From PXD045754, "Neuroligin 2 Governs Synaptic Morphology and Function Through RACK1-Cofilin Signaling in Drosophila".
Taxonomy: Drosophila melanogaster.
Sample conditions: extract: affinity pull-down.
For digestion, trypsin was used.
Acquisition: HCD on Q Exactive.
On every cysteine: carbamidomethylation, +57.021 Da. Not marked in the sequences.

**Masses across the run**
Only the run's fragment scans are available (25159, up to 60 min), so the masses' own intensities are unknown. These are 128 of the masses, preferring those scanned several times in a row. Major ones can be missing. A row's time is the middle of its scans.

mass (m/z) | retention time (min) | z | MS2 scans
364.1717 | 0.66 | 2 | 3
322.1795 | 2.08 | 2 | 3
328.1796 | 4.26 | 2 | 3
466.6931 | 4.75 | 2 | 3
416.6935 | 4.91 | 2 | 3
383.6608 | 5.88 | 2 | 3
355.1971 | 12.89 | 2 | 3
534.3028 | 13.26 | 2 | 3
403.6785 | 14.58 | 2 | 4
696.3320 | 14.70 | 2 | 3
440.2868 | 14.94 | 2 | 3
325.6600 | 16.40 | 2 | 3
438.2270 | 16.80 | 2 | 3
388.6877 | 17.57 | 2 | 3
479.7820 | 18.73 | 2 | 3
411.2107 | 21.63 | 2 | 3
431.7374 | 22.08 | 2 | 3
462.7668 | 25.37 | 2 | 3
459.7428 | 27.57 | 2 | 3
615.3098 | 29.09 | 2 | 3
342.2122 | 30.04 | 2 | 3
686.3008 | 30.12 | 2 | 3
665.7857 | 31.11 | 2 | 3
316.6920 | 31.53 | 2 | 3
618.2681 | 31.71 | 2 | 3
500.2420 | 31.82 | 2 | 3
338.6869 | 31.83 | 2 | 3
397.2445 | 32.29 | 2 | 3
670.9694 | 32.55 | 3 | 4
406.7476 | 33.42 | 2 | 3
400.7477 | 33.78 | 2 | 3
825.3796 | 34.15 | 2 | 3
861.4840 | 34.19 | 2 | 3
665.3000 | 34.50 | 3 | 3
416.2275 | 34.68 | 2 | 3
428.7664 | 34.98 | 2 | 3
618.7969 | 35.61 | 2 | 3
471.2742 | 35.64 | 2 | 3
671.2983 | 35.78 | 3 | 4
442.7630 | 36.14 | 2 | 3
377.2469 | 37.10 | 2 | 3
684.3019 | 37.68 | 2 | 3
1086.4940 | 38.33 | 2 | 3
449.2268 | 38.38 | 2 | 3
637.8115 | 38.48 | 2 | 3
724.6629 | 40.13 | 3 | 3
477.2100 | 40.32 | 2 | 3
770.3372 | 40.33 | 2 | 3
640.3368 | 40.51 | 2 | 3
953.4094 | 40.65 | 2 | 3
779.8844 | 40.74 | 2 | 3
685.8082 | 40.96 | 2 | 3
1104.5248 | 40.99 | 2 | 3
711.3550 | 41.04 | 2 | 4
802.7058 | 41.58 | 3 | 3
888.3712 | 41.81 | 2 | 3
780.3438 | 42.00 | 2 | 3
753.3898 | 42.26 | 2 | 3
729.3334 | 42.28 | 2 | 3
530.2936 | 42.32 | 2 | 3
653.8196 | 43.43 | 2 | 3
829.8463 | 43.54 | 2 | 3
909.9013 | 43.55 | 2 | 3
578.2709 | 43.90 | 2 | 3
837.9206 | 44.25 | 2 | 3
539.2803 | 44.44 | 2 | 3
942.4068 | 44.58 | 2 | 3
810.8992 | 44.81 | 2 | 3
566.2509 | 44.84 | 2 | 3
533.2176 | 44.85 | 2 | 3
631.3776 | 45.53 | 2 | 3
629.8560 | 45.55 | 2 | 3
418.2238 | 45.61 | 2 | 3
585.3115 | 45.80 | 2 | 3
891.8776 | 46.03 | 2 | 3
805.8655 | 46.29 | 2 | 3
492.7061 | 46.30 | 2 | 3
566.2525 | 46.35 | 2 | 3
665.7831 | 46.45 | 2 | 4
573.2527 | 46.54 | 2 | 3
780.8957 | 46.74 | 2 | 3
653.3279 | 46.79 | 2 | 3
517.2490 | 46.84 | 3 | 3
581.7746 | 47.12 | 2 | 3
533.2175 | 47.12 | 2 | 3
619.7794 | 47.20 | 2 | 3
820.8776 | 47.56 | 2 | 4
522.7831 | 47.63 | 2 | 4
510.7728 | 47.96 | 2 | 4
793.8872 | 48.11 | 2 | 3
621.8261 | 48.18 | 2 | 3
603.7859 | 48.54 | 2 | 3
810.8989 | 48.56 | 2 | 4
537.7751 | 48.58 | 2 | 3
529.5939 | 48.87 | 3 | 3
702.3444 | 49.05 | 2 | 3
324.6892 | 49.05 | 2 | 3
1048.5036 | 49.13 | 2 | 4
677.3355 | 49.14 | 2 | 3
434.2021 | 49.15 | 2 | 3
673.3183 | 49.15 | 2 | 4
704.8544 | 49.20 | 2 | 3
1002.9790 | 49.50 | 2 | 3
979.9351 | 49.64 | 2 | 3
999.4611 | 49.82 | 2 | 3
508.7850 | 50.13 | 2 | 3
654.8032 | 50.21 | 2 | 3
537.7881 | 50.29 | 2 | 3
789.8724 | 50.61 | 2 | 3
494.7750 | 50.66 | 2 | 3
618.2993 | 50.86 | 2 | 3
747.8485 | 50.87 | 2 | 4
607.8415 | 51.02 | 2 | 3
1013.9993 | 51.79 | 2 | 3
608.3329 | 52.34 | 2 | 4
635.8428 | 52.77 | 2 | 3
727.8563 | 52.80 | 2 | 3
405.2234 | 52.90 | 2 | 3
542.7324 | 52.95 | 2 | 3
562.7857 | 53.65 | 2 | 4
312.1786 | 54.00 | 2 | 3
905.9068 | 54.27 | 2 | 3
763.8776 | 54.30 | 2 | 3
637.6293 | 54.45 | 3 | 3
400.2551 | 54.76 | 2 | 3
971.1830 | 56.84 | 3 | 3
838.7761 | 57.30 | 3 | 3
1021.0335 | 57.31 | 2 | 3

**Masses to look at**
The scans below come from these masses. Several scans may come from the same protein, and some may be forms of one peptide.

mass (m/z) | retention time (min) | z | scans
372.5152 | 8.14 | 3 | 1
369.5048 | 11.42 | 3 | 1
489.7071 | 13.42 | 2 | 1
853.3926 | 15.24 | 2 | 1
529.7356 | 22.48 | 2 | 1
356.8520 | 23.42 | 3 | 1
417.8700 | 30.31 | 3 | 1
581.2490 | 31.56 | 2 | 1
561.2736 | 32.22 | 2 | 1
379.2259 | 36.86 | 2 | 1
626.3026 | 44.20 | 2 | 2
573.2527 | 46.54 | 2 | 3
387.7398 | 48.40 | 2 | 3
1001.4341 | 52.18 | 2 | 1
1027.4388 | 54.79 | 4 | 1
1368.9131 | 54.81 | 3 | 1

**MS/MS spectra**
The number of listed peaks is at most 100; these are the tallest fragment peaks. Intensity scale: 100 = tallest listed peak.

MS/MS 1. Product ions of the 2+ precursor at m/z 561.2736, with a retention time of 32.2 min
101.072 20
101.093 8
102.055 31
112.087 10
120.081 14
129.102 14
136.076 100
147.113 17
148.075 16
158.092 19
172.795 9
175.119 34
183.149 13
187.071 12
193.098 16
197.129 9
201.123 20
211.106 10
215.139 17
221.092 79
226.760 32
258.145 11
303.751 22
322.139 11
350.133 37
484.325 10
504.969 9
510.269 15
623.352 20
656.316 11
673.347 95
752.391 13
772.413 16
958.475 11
Candidate: YGEVPLQCR (prob. 99%)
Fragment assignments:
- immonium Q, 101.072
- immonium E, 102.055
- immonium R-NH3, 112.087
- immonium Y, 136.076
- y1-NH3, 158.092
- y1, 175.119
- internal GE, 187.071
- a2, 193.098
- internal VP, 197.129
- b2, 221.092
- a3, 322.139
- b3, 350.133
- y5-NH3, 656.316
- y5, 673.347
- y6, 772.413
- y8, 958.475

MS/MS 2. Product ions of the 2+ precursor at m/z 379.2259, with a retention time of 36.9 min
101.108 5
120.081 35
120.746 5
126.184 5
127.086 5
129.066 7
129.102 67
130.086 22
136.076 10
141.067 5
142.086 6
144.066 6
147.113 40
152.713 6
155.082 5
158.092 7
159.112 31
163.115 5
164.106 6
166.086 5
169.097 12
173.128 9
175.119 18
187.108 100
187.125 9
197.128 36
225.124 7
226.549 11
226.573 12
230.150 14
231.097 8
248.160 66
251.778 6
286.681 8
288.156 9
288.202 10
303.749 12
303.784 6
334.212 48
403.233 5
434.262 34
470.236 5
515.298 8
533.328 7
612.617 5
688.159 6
Candidate: (pyro)-QLVSVTK (prob. 95%)
Fragment assignments:
- immonium K, 101.108
- y1-H2O, 129.102
- y1-NH3, 130.086
- y1, 147.113
- a2, 197.128
- b2, 225.124
- y2-H2O, 230.150
- y2, 248.160
- internal SVT, 288.156
- y4, 434.262
- y5, 533.328

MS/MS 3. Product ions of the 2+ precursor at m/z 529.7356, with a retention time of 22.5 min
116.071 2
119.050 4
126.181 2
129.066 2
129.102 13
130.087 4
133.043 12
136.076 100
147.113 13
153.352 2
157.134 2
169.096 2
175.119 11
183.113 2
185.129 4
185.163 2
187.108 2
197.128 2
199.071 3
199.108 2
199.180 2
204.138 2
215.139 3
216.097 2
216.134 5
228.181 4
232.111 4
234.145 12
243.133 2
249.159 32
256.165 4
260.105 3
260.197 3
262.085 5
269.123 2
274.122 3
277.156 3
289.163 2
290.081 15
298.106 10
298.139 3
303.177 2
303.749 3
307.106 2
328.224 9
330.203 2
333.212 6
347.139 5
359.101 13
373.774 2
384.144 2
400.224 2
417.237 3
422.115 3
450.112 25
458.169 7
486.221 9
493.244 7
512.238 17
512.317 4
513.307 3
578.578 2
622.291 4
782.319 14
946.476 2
Candidate: YICECVSK (prob. 99%)
Fragment assignments:
- y1-H2O, 129.102
- y1-NH3, 130.087
- immonium C(cam), 133.043
- immonium Y, 136.076
- y1, 147.113
- internal VS-H2O, 169.096
- internal VS, 187.108
- y2-H2O, 216.134
- internal CV-CO, 232.111
- y2, 234.145
- a2, 249.159
- internal CV, 260.105
- internal CE-CO, 262.085
- internal IC, 274.122
- b2, 277.156
- internal CE, 290.081
- y3, 333.212
- internal CVS, 347.139
- internal CEC, 450.112
- y4, 493.244
- y5, 622.291
- y6, 782.319

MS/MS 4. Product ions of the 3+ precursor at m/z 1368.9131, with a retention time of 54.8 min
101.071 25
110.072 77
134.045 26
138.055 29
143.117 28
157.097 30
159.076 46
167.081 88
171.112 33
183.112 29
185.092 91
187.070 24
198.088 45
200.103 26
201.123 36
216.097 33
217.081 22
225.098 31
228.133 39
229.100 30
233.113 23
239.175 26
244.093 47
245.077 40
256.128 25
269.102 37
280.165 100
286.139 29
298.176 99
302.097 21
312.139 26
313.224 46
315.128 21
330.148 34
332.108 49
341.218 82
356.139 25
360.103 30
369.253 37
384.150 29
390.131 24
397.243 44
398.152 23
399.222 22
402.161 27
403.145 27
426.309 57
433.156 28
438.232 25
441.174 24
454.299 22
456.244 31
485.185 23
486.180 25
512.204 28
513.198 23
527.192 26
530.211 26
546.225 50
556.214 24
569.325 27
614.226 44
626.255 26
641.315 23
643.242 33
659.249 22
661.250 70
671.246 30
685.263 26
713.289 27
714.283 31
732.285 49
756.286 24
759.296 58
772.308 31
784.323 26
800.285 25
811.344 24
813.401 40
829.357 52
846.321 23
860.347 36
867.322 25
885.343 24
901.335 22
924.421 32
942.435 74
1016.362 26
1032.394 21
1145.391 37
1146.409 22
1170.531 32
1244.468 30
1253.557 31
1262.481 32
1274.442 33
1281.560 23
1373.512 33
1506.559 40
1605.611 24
Candidate: LGLGIDEDEPMTTDDAQSAGDAPSLVEDTEDASHMEEVD (prob. 90%)
Fragment assignments:
- immonium Q, 101.071
- immonium H, 110.072
- y1, 134.045
- a2, 143.117
- b2, 171.112
- internal SAG-H2O, 198.088
- internal SAG, 216.097
- internal GLG, 228.133
- y2, 233.113
- internal AGD, 244.093
- internal APS, 256.128
- internal PSL-H2O, 280.165
- internal GID, 286.139
- internal PSL, 298.176
- internal DDA, 302.097
- internal PMT-H2O, 312.139
- a4, 313.224
- internal DAQ, 315.128
- internal PMT, 330.148
- internal TDD, 332.108
- b4, 341.218
- internal SHM, 356.139
- internal DED, 360.103
- internal MEE, 390.131
- internal PSLV, 397.243
- internal LGID, 399.222
- internal DAQS, 402.161
- internal TDDA, 403.145
- a5, 426.309
- internal TTDD, 433.156
- b5, 454.299
- internal HMEE, 527.192
- internal PMTTD, 546.225
- b6, 569.325
- internal PSLVED, 641.315
- internal PMTTDD, 661.250
- y6, 759.296
- b8, 813.401
- y7, 846.321
- b9-H2O, 924.421
- b9, 942.435
- y9, 1032.394
- b11, 1170.531
- y11-H2O, 1244.468
- b12-H2O, 1253.557
- y11, 1262.481
- y13, 1506.559
- y14, 1605.611

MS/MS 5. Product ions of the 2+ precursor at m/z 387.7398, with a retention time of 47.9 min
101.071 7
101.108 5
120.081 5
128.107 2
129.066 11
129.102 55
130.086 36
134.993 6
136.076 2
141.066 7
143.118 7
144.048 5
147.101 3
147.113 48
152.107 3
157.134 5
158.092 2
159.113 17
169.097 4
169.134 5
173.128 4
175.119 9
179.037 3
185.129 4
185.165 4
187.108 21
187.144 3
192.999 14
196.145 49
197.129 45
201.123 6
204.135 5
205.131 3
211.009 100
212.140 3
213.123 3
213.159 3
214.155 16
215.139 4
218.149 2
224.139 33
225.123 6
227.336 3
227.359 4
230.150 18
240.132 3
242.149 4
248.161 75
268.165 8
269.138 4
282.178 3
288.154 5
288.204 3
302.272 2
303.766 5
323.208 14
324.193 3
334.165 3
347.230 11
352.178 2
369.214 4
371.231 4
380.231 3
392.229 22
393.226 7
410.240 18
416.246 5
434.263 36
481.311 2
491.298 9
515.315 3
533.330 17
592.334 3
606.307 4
Compared with scan 2, this peptide measures about 17.03 Da heavier. The peaks in common include that scan's y1, y2, y4 and y5. Moved by the same mass: scan 2's b2 to 242.149.
Candidate: QLVSVTK (prob. 99%)
Fragment assignments:
- a1, 101.071
- immonium K, 101.108
- y1-H2O, 129.102
- y1-NH3, 130.086
- y1, 147.113
- a2, 214.155
- b2-H2O, 224.139
- b2-NH3, 225.123
- y2-H2O, 230.150
- b2, 242.149
- y2, 248.161
- internal SVT, 288.154
- b3-H2O, 323.208
- b3-NH3, 324.193
- y3, 347.230
- b4-H2O, 410.240
- y4-H2O, 416.246
- y4, 434.263
- y5-H2O, 515.315
- y5, 533.330

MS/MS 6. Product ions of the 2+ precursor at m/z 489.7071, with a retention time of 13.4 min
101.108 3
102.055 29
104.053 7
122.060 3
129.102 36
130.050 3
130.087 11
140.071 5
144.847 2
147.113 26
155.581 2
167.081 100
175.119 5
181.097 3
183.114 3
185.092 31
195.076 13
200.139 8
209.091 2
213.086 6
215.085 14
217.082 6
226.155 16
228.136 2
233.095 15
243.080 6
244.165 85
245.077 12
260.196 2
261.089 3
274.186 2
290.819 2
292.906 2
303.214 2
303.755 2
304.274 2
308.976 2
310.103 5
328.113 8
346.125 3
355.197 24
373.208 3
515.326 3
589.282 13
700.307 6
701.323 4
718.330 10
Candidate: EMETDEPK (prob. 99%)
Fragment assignments:
- immonium K, 101.108
- a1, 102.055
- immonium M, 104.053
- y1-H2O, 129.102
- y1-NH3, 130.087
- y1, 147.113
- internal TD, 217.082
- y2-H2O, 226.155
- a2, 233.095
- b2-H2O, 243.080
- y2, 244.165
- internal DE, 245.077
- b2, 261.089
- internal ETD-H2O, 328.113
- internal ETD, 346.125
- y3-H2O, 355.197
- y3, 373.208
- y5, 589.282
- y6-H2O, 700.307
- y6, 718.330

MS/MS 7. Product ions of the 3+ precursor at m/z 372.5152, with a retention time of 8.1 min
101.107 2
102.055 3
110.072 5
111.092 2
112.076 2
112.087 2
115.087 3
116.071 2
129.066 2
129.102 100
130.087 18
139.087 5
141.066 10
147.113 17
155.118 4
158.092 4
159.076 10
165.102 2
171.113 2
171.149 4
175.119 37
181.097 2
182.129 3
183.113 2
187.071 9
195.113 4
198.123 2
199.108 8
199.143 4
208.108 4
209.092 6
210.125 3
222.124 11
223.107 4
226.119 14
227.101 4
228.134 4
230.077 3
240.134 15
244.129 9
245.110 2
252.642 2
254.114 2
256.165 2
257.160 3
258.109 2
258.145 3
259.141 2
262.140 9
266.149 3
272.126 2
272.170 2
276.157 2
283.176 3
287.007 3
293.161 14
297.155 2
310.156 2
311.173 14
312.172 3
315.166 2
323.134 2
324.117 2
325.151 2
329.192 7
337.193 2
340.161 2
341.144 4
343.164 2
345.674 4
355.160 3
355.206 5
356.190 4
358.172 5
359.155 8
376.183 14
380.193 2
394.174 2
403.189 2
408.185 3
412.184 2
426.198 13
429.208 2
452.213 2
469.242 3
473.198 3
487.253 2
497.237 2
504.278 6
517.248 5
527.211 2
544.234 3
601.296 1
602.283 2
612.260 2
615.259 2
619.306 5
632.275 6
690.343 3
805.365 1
Candidate: (pyro)-QKADADKNDK (prob. 99%)
Fragment assignments:
- immonium K, 101.107
- y1-H2O, 129.102
- y1-NH3, 130.087
- y1, 147.113
- b2-H2O, 222.124
- b2-NH3, 223.107
- b2, 240.134
- y2-H2O, 244.129
- y2-NH3, 245.110
- y4^2, 252.642
- internal ADA, 258.109
- y2, 262.140
- a3, 283.176
- b3-H2O, 293.161
- y5^2, 310.156
- b3, 311.173
- internal KAD, 315.166
- y6^2, 345.674
- y3-H2O, 358.172
- y3-NH3, 359.155
- y3, 376.183
- y7^2, 403.189
- b4-H2O, 408.185
- b4, 426.198
- internal ADKN, 429.208
- a5, 469.242
- internal DKND, 473.198
- y4-NH3, 487.253
- b5, 497.237
- y4, 504.278
- y5-H2O, 601.296
- y5-NH3, 602.283
- b6, 612.260
- y5, 619.306
- y6, 690.343
- y7, 805.365

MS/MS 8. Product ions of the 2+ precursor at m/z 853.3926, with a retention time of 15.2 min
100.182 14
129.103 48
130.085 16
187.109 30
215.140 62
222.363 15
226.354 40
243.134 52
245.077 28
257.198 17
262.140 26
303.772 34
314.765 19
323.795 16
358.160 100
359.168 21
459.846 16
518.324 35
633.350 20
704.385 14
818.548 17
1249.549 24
Candidate: IEDVGEDEDADKKDK (prob. 99%)
Fragment assignments:
- y1-H2O, 129.103
- y1-NH3, 130.085
- a2, 215.140
- b2, 243.134
- internal ED, 245.077
- internal KK, 257.198
- y2, 262.140
- b3, 358.160
- y4, 518.324
- y5, 633.350
- y6, 704.385
- y11, 1249.549

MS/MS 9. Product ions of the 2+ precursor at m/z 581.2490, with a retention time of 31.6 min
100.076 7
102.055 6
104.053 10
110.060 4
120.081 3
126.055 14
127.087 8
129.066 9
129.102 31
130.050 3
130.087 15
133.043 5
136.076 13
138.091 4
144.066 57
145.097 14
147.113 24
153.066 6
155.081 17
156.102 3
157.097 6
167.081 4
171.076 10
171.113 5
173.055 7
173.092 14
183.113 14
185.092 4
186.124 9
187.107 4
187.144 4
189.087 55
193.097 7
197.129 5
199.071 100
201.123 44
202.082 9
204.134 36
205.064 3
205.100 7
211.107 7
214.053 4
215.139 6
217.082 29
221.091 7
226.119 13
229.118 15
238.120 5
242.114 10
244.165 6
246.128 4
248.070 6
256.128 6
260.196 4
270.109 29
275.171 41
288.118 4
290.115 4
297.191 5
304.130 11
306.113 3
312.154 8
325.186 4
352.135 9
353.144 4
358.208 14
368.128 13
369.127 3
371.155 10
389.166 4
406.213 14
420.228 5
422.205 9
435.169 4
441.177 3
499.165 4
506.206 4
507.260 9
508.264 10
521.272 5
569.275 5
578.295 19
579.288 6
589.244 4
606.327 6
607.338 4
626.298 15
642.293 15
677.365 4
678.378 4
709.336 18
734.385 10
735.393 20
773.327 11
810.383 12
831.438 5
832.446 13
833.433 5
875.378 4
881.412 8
Candidate: DTATM(ox)GYMAGK (prob. 98%)
Fragment assignments:
- immonium M, 104.053
- y1-H2O, 129.102
- y1-NH3, 130.087
- immonium Y, 136.076
- y1, 147.113
- y2-H2O, 186.124
- y2-NH3, 187.107
- a2, 189.087
- b2-H2O, 199.071
- y2, 204.134
- b2, 217.082
- b3-H2O, 270.109
- y3, 275.171
- b3, 288.118
- internal TM(ox)G, 306.113
- internal GYM, 352.135
- internal M(ox)GY, 368.128
- b4-H2O, 371.155
- b4, 389.166
- y4, 406.213
- internal M(ox)GYM, 499.165
- y5, 569.275
- y6, 626.298
- y7-CH4SO, 709.336
- y7, 773.327
- y8-CH4SO, 810.383
Another precursor seems to contribute: EVTPGAVSCIK (2+, m/z 580.80): b2 229.118, y2 260.196, y3 420.228, y4 507.260, y5 606.327, y6 677.365, y7 734.385, y8 831.438

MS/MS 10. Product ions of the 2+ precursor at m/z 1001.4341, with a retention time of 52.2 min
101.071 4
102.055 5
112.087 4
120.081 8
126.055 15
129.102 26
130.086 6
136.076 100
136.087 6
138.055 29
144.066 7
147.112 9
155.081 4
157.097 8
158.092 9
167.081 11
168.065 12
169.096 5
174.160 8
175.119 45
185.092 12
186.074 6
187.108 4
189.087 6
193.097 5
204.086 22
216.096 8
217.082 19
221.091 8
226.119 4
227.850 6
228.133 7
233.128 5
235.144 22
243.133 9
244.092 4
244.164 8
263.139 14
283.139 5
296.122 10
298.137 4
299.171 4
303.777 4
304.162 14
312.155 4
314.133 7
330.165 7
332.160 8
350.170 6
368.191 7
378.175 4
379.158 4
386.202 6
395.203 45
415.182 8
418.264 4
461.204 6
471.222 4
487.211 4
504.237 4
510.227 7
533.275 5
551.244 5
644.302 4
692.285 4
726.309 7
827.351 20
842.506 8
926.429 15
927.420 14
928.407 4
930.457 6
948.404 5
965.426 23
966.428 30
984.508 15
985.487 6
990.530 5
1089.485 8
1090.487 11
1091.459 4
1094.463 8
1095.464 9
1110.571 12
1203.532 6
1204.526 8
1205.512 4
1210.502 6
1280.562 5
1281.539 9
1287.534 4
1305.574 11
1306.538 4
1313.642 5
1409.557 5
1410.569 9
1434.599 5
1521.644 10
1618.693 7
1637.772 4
Candidate: YVSEIEADEPGN(deam)FTNCR (prob. 60%); alternatively YVSEIEADEPGNFTN(deam)CR (prob. 20%); alternatively YGYPSETNYVTSEDGYR at M+1 (prob. 5%)
Fragment assignments under the best match:
- immonium E, 102.055
- immonium R-NH3, 112.087
- immonium F, 120.081
- immonium Y, 136.076
- y1-NH3, 158.092
- y1, 175.119
- a2, 235.144
- b2, 263.139
- b3-H2O, 332.160
- b3, 350.170
- b4-H2O, 461.204
- y8-H2O, 948.404
- y8, 966.428
- y9, 1095.464
- y10, 1210.502
- y11, 1281.539
- b12-H2O, 1287.534
- b12, 1305.574
- y12, 1410.569
- b13-H2O, 1434.599

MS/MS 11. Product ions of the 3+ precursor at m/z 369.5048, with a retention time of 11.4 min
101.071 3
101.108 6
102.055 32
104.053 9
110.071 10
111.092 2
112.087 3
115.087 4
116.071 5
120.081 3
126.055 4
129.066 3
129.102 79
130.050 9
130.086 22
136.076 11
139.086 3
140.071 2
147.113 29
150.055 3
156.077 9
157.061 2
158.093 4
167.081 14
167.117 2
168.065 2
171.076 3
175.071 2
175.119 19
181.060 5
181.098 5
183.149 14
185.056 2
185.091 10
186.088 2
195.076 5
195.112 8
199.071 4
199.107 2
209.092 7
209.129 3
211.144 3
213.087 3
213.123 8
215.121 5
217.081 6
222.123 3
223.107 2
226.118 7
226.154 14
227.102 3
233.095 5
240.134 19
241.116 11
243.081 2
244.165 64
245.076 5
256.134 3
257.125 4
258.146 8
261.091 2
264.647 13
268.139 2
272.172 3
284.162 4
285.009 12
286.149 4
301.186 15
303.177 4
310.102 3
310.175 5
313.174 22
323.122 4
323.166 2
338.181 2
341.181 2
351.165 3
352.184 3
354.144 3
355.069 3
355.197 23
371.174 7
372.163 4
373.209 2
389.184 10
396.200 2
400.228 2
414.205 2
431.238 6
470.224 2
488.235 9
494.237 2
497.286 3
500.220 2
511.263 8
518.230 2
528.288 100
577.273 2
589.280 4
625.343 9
Compared with scan 6, the neutral mass is about 128.09 Da heavier. The peaks in common include that scan's y1, y2, y3 and y5. Shifted by that mass: scan 6's b2 to 389.184 (b3 here).
Candidate: KEMETDEPK (prob. 99%)
Fragment assignments:
- a1, 101.108
- immonium E, 102.055
- immonium M, 104.053
- y1-H2O, 129.102
- y1-NH3, 130.086
- y1, 147.113
- b3-H2O^2, 186.088
- y2-H2O, 226.154
- b2-H2O, 240.134
- b2-NH3, 241.116
- y2, 244.165
- b2, 258.146
- y3-H2O, 355.197
- b3-H2O, 371.174
- b3-NH3, 372.163
- y3, 373.209
- b3, 389.184
- y4-H2O, 470.224
- y4, 488.235
- b4-H2O, 500.220
- b4, 518.230
- y5, 589.280

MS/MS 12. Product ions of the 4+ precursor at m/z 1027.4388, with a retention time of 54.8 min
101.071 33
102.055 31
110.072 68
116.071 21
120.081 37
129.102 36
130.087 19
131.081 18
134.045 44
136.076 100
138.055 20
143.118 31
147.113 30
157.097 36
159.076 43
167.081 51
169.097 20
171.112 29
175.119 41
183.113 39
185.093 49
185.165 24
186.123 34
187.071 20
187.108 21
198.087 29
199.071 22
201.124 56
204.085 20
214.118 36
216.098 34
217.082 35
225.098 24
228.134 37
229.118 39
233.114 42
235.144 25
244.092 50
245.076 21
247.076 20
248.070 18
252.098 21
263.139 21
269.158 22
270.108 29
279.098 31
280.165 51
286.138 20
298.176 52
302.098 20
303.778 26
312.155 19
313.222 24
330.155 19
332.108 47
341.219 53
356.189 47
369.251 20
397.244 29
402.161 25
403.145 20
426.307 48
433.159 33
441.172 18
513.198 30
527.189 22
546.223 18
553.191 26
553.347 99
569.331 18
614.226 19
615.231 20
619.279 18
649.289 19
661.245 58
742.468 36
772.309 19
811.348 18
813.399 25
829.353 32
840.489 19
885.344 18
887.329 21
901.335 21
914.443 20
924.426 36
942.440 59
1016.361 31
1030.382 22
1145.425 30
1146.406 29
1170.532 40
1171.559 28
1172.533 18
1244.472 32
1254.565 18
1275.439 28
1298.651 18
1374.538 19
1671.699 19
Candidate: LGLGIDEDEPMTTDDAQSAGDAPSLVEDTEDASHMEEVD at M+2 (prob. 60%)
Fragment assignments:
- immonium Q, 101.071
- immonium E, 102.055
- immonium H, 110.072
- y1, 134.045
- a2, 143.118
- b2, 171.112
- y2, 233.114
- a4, 313.222
- b4, 341.219
- b6, 569.331
- b8, 813.399
- a9, 914.443
- b9-H2O, 924.426
- b9, 942.440
- b11, 1170.532
- y11-H2O, 1244.472

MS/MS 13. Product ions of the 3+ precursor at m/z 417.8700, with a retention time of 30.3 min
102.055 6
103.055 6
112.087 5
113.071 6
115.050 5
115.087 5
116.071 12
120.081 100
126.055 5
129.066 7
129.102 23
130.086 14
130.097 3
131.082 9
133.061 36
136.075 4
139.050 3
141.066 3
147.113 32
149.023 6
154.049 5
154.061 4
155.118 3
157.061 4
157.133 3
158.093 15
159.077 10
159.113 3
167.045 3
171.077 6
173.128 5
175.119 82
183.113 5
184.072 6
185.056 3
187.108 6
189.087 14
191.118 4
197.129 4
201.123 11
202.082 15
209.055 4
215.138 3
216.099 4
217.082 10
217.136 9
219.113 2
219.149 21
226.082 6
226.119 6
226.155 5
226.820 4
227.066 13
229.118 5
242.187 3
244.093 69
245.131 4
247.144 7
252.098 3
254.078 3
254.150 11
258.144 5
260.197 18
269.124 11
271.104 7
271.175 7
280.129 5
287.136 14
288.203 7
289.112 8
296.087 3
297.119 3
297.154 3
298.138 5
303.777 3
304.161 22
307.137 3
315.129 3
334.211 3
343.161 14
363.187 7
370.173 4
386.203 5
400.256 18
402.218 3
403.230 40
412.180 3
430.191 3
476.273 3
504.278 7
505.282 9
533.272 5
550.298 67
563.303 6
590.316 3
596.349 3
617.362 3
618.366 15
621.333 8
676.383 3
Candidate: DQVSNSAFVER (prob. 99%)
Fragment assignments:
- immonium E, 102.055
- immonium R-NH3, 112.087
- immonium F, 120.081
- internal SA-CO, 131.082
- internal SA-H2O, 141.066
- y1-NH3, 158.093
- internal SA, 159.077
- internal VS-CO, 159.113
- y1, 175.119
- internal SN-H2O, 184.072
- internal VS, 187.108
- internal AF-CO, 191.118
- internal VE-CO, 201.123
- internal SN, 202.082
- a2, 216.099
- internal AF, 219.113
- internal FV-CO, 219.149
- b2-H2O, 226.082
- b2-NH3, 227.066
- internal VE, 229.118
- b2, 244.093
- internal FV, 247.144
- internal SNS-H2O, 271.104
- y2-NH3, 287.136
- internal SNS, 289.112
- y2, 304.161
- b3, 343.161
- y3-NH3, 386.203
- y3, 403.230
- b4-H2O, 412.180
- b4, 430.191
- y4-NH3, 533.272
- y4, 550.298
- y5, 621.333

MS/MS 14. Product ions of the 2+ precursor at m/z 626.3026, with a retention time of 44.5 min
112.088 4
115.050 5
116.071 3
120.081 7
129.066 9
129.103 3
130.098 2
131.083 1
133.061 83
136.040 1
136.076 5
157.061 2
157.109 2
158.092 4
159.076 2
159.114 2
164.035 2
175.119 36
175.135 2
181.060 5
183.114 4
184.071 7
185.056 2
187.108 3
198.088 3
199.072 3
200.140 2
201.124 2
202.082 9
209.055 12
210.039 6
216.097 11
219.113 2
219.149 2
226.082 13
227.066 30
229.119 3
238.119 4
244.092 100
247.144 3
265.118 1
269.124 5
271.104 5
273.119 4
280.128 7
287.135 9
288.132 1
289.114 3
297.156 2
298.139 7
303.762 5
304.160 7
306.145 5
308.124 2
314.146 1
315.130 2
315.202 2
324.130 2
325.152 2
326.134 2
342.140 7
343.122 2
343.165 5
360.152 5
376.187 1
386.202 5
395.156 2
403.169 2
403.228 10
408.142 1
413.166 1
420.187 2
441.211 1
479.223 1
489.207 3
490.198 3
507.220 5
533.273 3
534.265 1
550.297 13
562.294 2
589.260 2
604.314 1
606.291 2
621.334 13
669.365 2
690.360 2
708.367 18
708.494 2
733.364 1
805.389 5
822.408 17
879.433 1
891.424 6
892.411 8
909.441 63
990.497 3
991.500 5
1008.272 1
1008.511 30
Same neutral mass as scan 13, at another charge, but 14 min later. Recurring here: that scan's b2, y1, y2, y3, y4 and y5.
Candidate: DQVSNSAFVER (prob. 99%)
Fragment assignments:
- immonium R-NH3, 112.088
- immonium F, 120.081
- internal SA-CO, 131.083
- y1-H2O, 157.109
- y1-NH3, 158.092
- internal SA, 159.076
- internal VS-CO, 159.114
- y1, 175.119
- internal SN-H2O, 184.071
- internal VS, 187.108
- internal VE-CO, 201.124
- internal SN, 202.082
- a2, 216.097
- internal AF, 219.113
- internal FV-CO, 219.149
- b2-H2O, 226.082
- b2-NH3, 227.066
- internal VE, 229.119
- b2, 244.092
- internal FV, 247.144
- internal SNS-H2O, 271.104
- internal NSA, 273.119
- y2-NH3, 287.135
- internal SAF-H2O, 288.132
- internal SNS, 289.114
- y2, 304.160
- internal SAF, 306.145
- b3-H2O, 325.152
- b3-NH3, 326.134
- internal SNSA, 360.152
- internal FVE, 376.187
- y3-NH3, 386.202
- y3, 403.228
- b4-NH3, 413.166
- internal NSAF, 420.187
- y4-NH3, 533.273
- y4, 550.297
- y5-NH3, 604.314
- y5, 621.334
- y6-H2O, 690.360
- y6, 708.367
- y7-NH3, 805.389
- y7, 822.408
- y8-H2O, 891.424
- y8-NH3, 892.411
- y8, 909.441
- y9-H2O, 990.497
- y9, 1008.511

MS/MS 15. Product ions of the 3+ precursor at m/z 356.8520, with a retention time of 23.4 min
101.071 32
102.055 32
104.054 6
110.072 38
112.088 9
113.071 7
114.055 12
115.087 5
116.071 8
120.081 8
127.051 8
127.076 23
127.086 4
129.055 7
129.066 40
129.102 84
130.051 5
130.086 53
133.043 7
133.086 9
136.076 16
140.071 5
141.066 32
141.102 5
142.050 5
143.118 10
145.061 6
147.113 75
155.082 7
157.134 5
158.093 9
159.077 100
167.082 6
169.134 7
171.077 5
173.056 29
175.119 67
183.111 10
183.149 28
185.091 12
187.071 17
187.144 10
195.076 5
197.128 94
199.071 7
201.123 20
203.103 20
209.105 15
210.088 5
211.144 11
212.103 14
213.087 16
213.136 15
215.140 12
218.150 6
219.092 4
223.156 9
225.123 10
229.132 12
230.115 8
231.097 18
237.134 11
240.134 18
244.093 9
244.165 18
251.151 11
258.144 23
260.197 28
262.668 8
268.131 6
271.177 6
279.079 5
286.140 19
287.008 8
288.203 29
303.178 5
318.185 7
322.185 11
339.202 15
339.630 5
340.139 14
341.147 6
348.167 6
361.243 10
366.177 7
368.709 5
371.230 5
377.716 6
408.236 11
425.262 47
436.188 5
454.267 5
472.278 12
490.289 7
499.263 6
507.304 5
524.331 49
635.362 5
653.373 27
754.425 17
Candidate: DAGATEVHIR (prob. 99%)
Fragment assignments:
- immonium E, 102.055
- immonium H, 110.072
- immonium R-NH3, 112.088
- y1-NH3, 158.093
- a2, 159.077
- y1, 175.119
- b2, 187.071
- internal GAT-H2O, 212.103
- y3^2, 213.136
- internal GAT, 230.115
- b3, 244.093
- y4^2, 262.668
- y2-NH3, 271.177
- y2, 288.203
- y5-H2O^2, 318.185
- internal EVH-H2O, 348.167
- internal EVH, 366.177
- y6-H2O^2, 368.709
- y6^2, 377.716
- y3-NH3, 408.236
- y3, 425.262
- y4-NH3, 507.304
- y4, 524.331
- y5-H2O, 635.362
- y5, 653.373
- y6, 754.425

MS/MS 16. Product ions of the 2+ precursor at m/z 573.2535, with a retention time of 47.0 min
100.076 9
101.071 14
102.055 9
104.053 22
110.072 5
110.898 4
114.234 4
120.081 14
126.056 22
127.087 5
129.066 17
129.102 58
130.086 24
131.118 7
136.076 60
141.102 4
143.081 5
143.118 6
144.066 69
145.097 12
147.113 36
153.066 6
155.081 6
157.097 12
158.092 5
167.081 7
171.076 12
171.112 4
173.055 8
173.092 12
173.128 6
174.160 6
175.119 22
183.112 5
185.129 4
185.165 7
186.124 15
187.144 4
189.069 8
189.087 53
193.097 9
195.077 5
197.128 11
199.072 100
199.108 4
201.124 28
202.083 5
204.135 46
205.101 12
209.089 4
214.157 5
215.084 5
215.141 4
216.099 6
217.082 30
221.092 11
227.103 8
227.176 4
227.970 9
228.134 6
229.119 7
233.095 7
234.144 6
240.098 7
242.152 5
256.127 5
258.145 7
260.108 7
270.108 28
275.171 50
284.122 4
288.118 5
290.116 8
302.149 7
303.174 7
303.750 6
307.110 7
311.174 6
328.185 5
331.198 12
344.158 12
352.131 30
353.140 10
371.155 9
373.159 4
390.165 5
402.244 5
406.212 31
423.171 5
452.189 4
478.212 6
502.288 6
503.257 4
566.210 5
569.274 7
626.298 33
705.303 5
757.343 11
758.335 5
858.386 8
Relative to scan 9, this peptide measures about 15.99 Da lighter. The peaks in common include scan 9's b2, b3, y1, y2, y3, y4, y5 and y6. Moved by the same mass: scan 9's y7 to 757.343.
Candidate: DTATMGYMAGK (prob. 99%)
Fragment assignments:
- internal AG-CO, 101.071
- immonium M, 104.053
- internal AG, 129.066
- y1-H2O, 129.102
- y1-NH3, 130.086
- immonium Y, 136.076
- internal TA-CO, 145.097
- y1, 147.113
- internal TA-H2O, 155.081
- internal TA, 173.092
- y2-H2O, 186.124
- internal MG, 189.069
- a2, 189.087
- internal GY-CO, 193.097
- b2-H2O, 199.072
- y2, 204.135
- internal TM-CO, 205.101
- internal TM-H2O, 215.084
- b2, 217.082
- internal GY, 221.092
- internal TM, 233.095
- y3-NH3, 258.145
- internal MAG, 260.108
- b3-H2O, 270.108
- y3, 275.171
- b3, 288.118
- internal TMG, 290.116
- internal MGY, 352.131
- b4-H2O, 371.155
- y4, 406.212
- internal GYMA, 423.171
- y5, 569.274
- y6, 626.298
- y7, 757.343
- y8, 858.386

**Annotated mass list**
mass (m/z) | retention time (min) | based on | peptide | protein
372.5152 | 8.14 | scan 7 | (pyro)-QKADADKNDK | Hsp83
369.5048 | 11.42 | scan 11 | KEMETDEPK | Hsp83
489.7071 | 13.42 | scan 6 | EMETDEPK | Hsp83
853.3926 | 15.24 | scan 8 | IEDVGEDEDADKKDK | Hsp83
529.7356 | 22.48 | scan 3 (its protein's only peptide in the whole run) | YICECVSK | Hex-A (rests on one peptide)
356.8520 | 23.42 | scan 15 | DAGATEVHIR | Prat2
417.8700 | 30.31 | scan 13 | DQVSNSAFVER | Hsp83
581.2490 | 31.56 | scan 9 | DTATM(ox)GYMAGK | Hsp83
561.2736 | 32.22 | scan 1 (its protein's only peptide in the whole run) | YGEVPLQCR | IP12480p (Q4V4W6) (rests on one peptide)
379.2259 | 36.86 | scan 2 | (pyro)-QLVSVTK | Hsp83
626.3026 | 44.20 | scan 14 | DQVSNSAFVER | Hsp83
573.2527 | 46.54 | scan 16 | DTATMGYMAGK | Hsp83
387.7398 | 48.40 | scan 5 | QLVSVTK | Hsp83
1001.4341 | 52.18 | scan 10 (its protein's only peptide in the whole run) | YVSEIEADEPGN(deam)FTNCR (uncertain) | Hex-A, if the peptide is right (rests on one peptide)
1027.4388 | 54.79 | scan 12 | LGLGIDEDEPMTTDDAQSAGDAPSLVEDTEDASHMEEVD at M+2 (uncertain) | Hsp83, if the peptide is right
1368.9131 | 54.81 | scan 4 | LGLGIDEDEPMTTDDAQSAGDAPSLVEDTEDASHMEEVD | Hsp83

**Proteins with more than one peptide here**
- Scans 2, 4, 5, 6, 7, 8, 9, 11, 13, 14 and 16: 8 peptides of Heat shock protein 83 (Hsp83, P02828). These scans cover residues 234-257, 485-495, 525-531, 606-616, 633-642 and 679-717 of its 717 residues. Scan 12 may belong here too.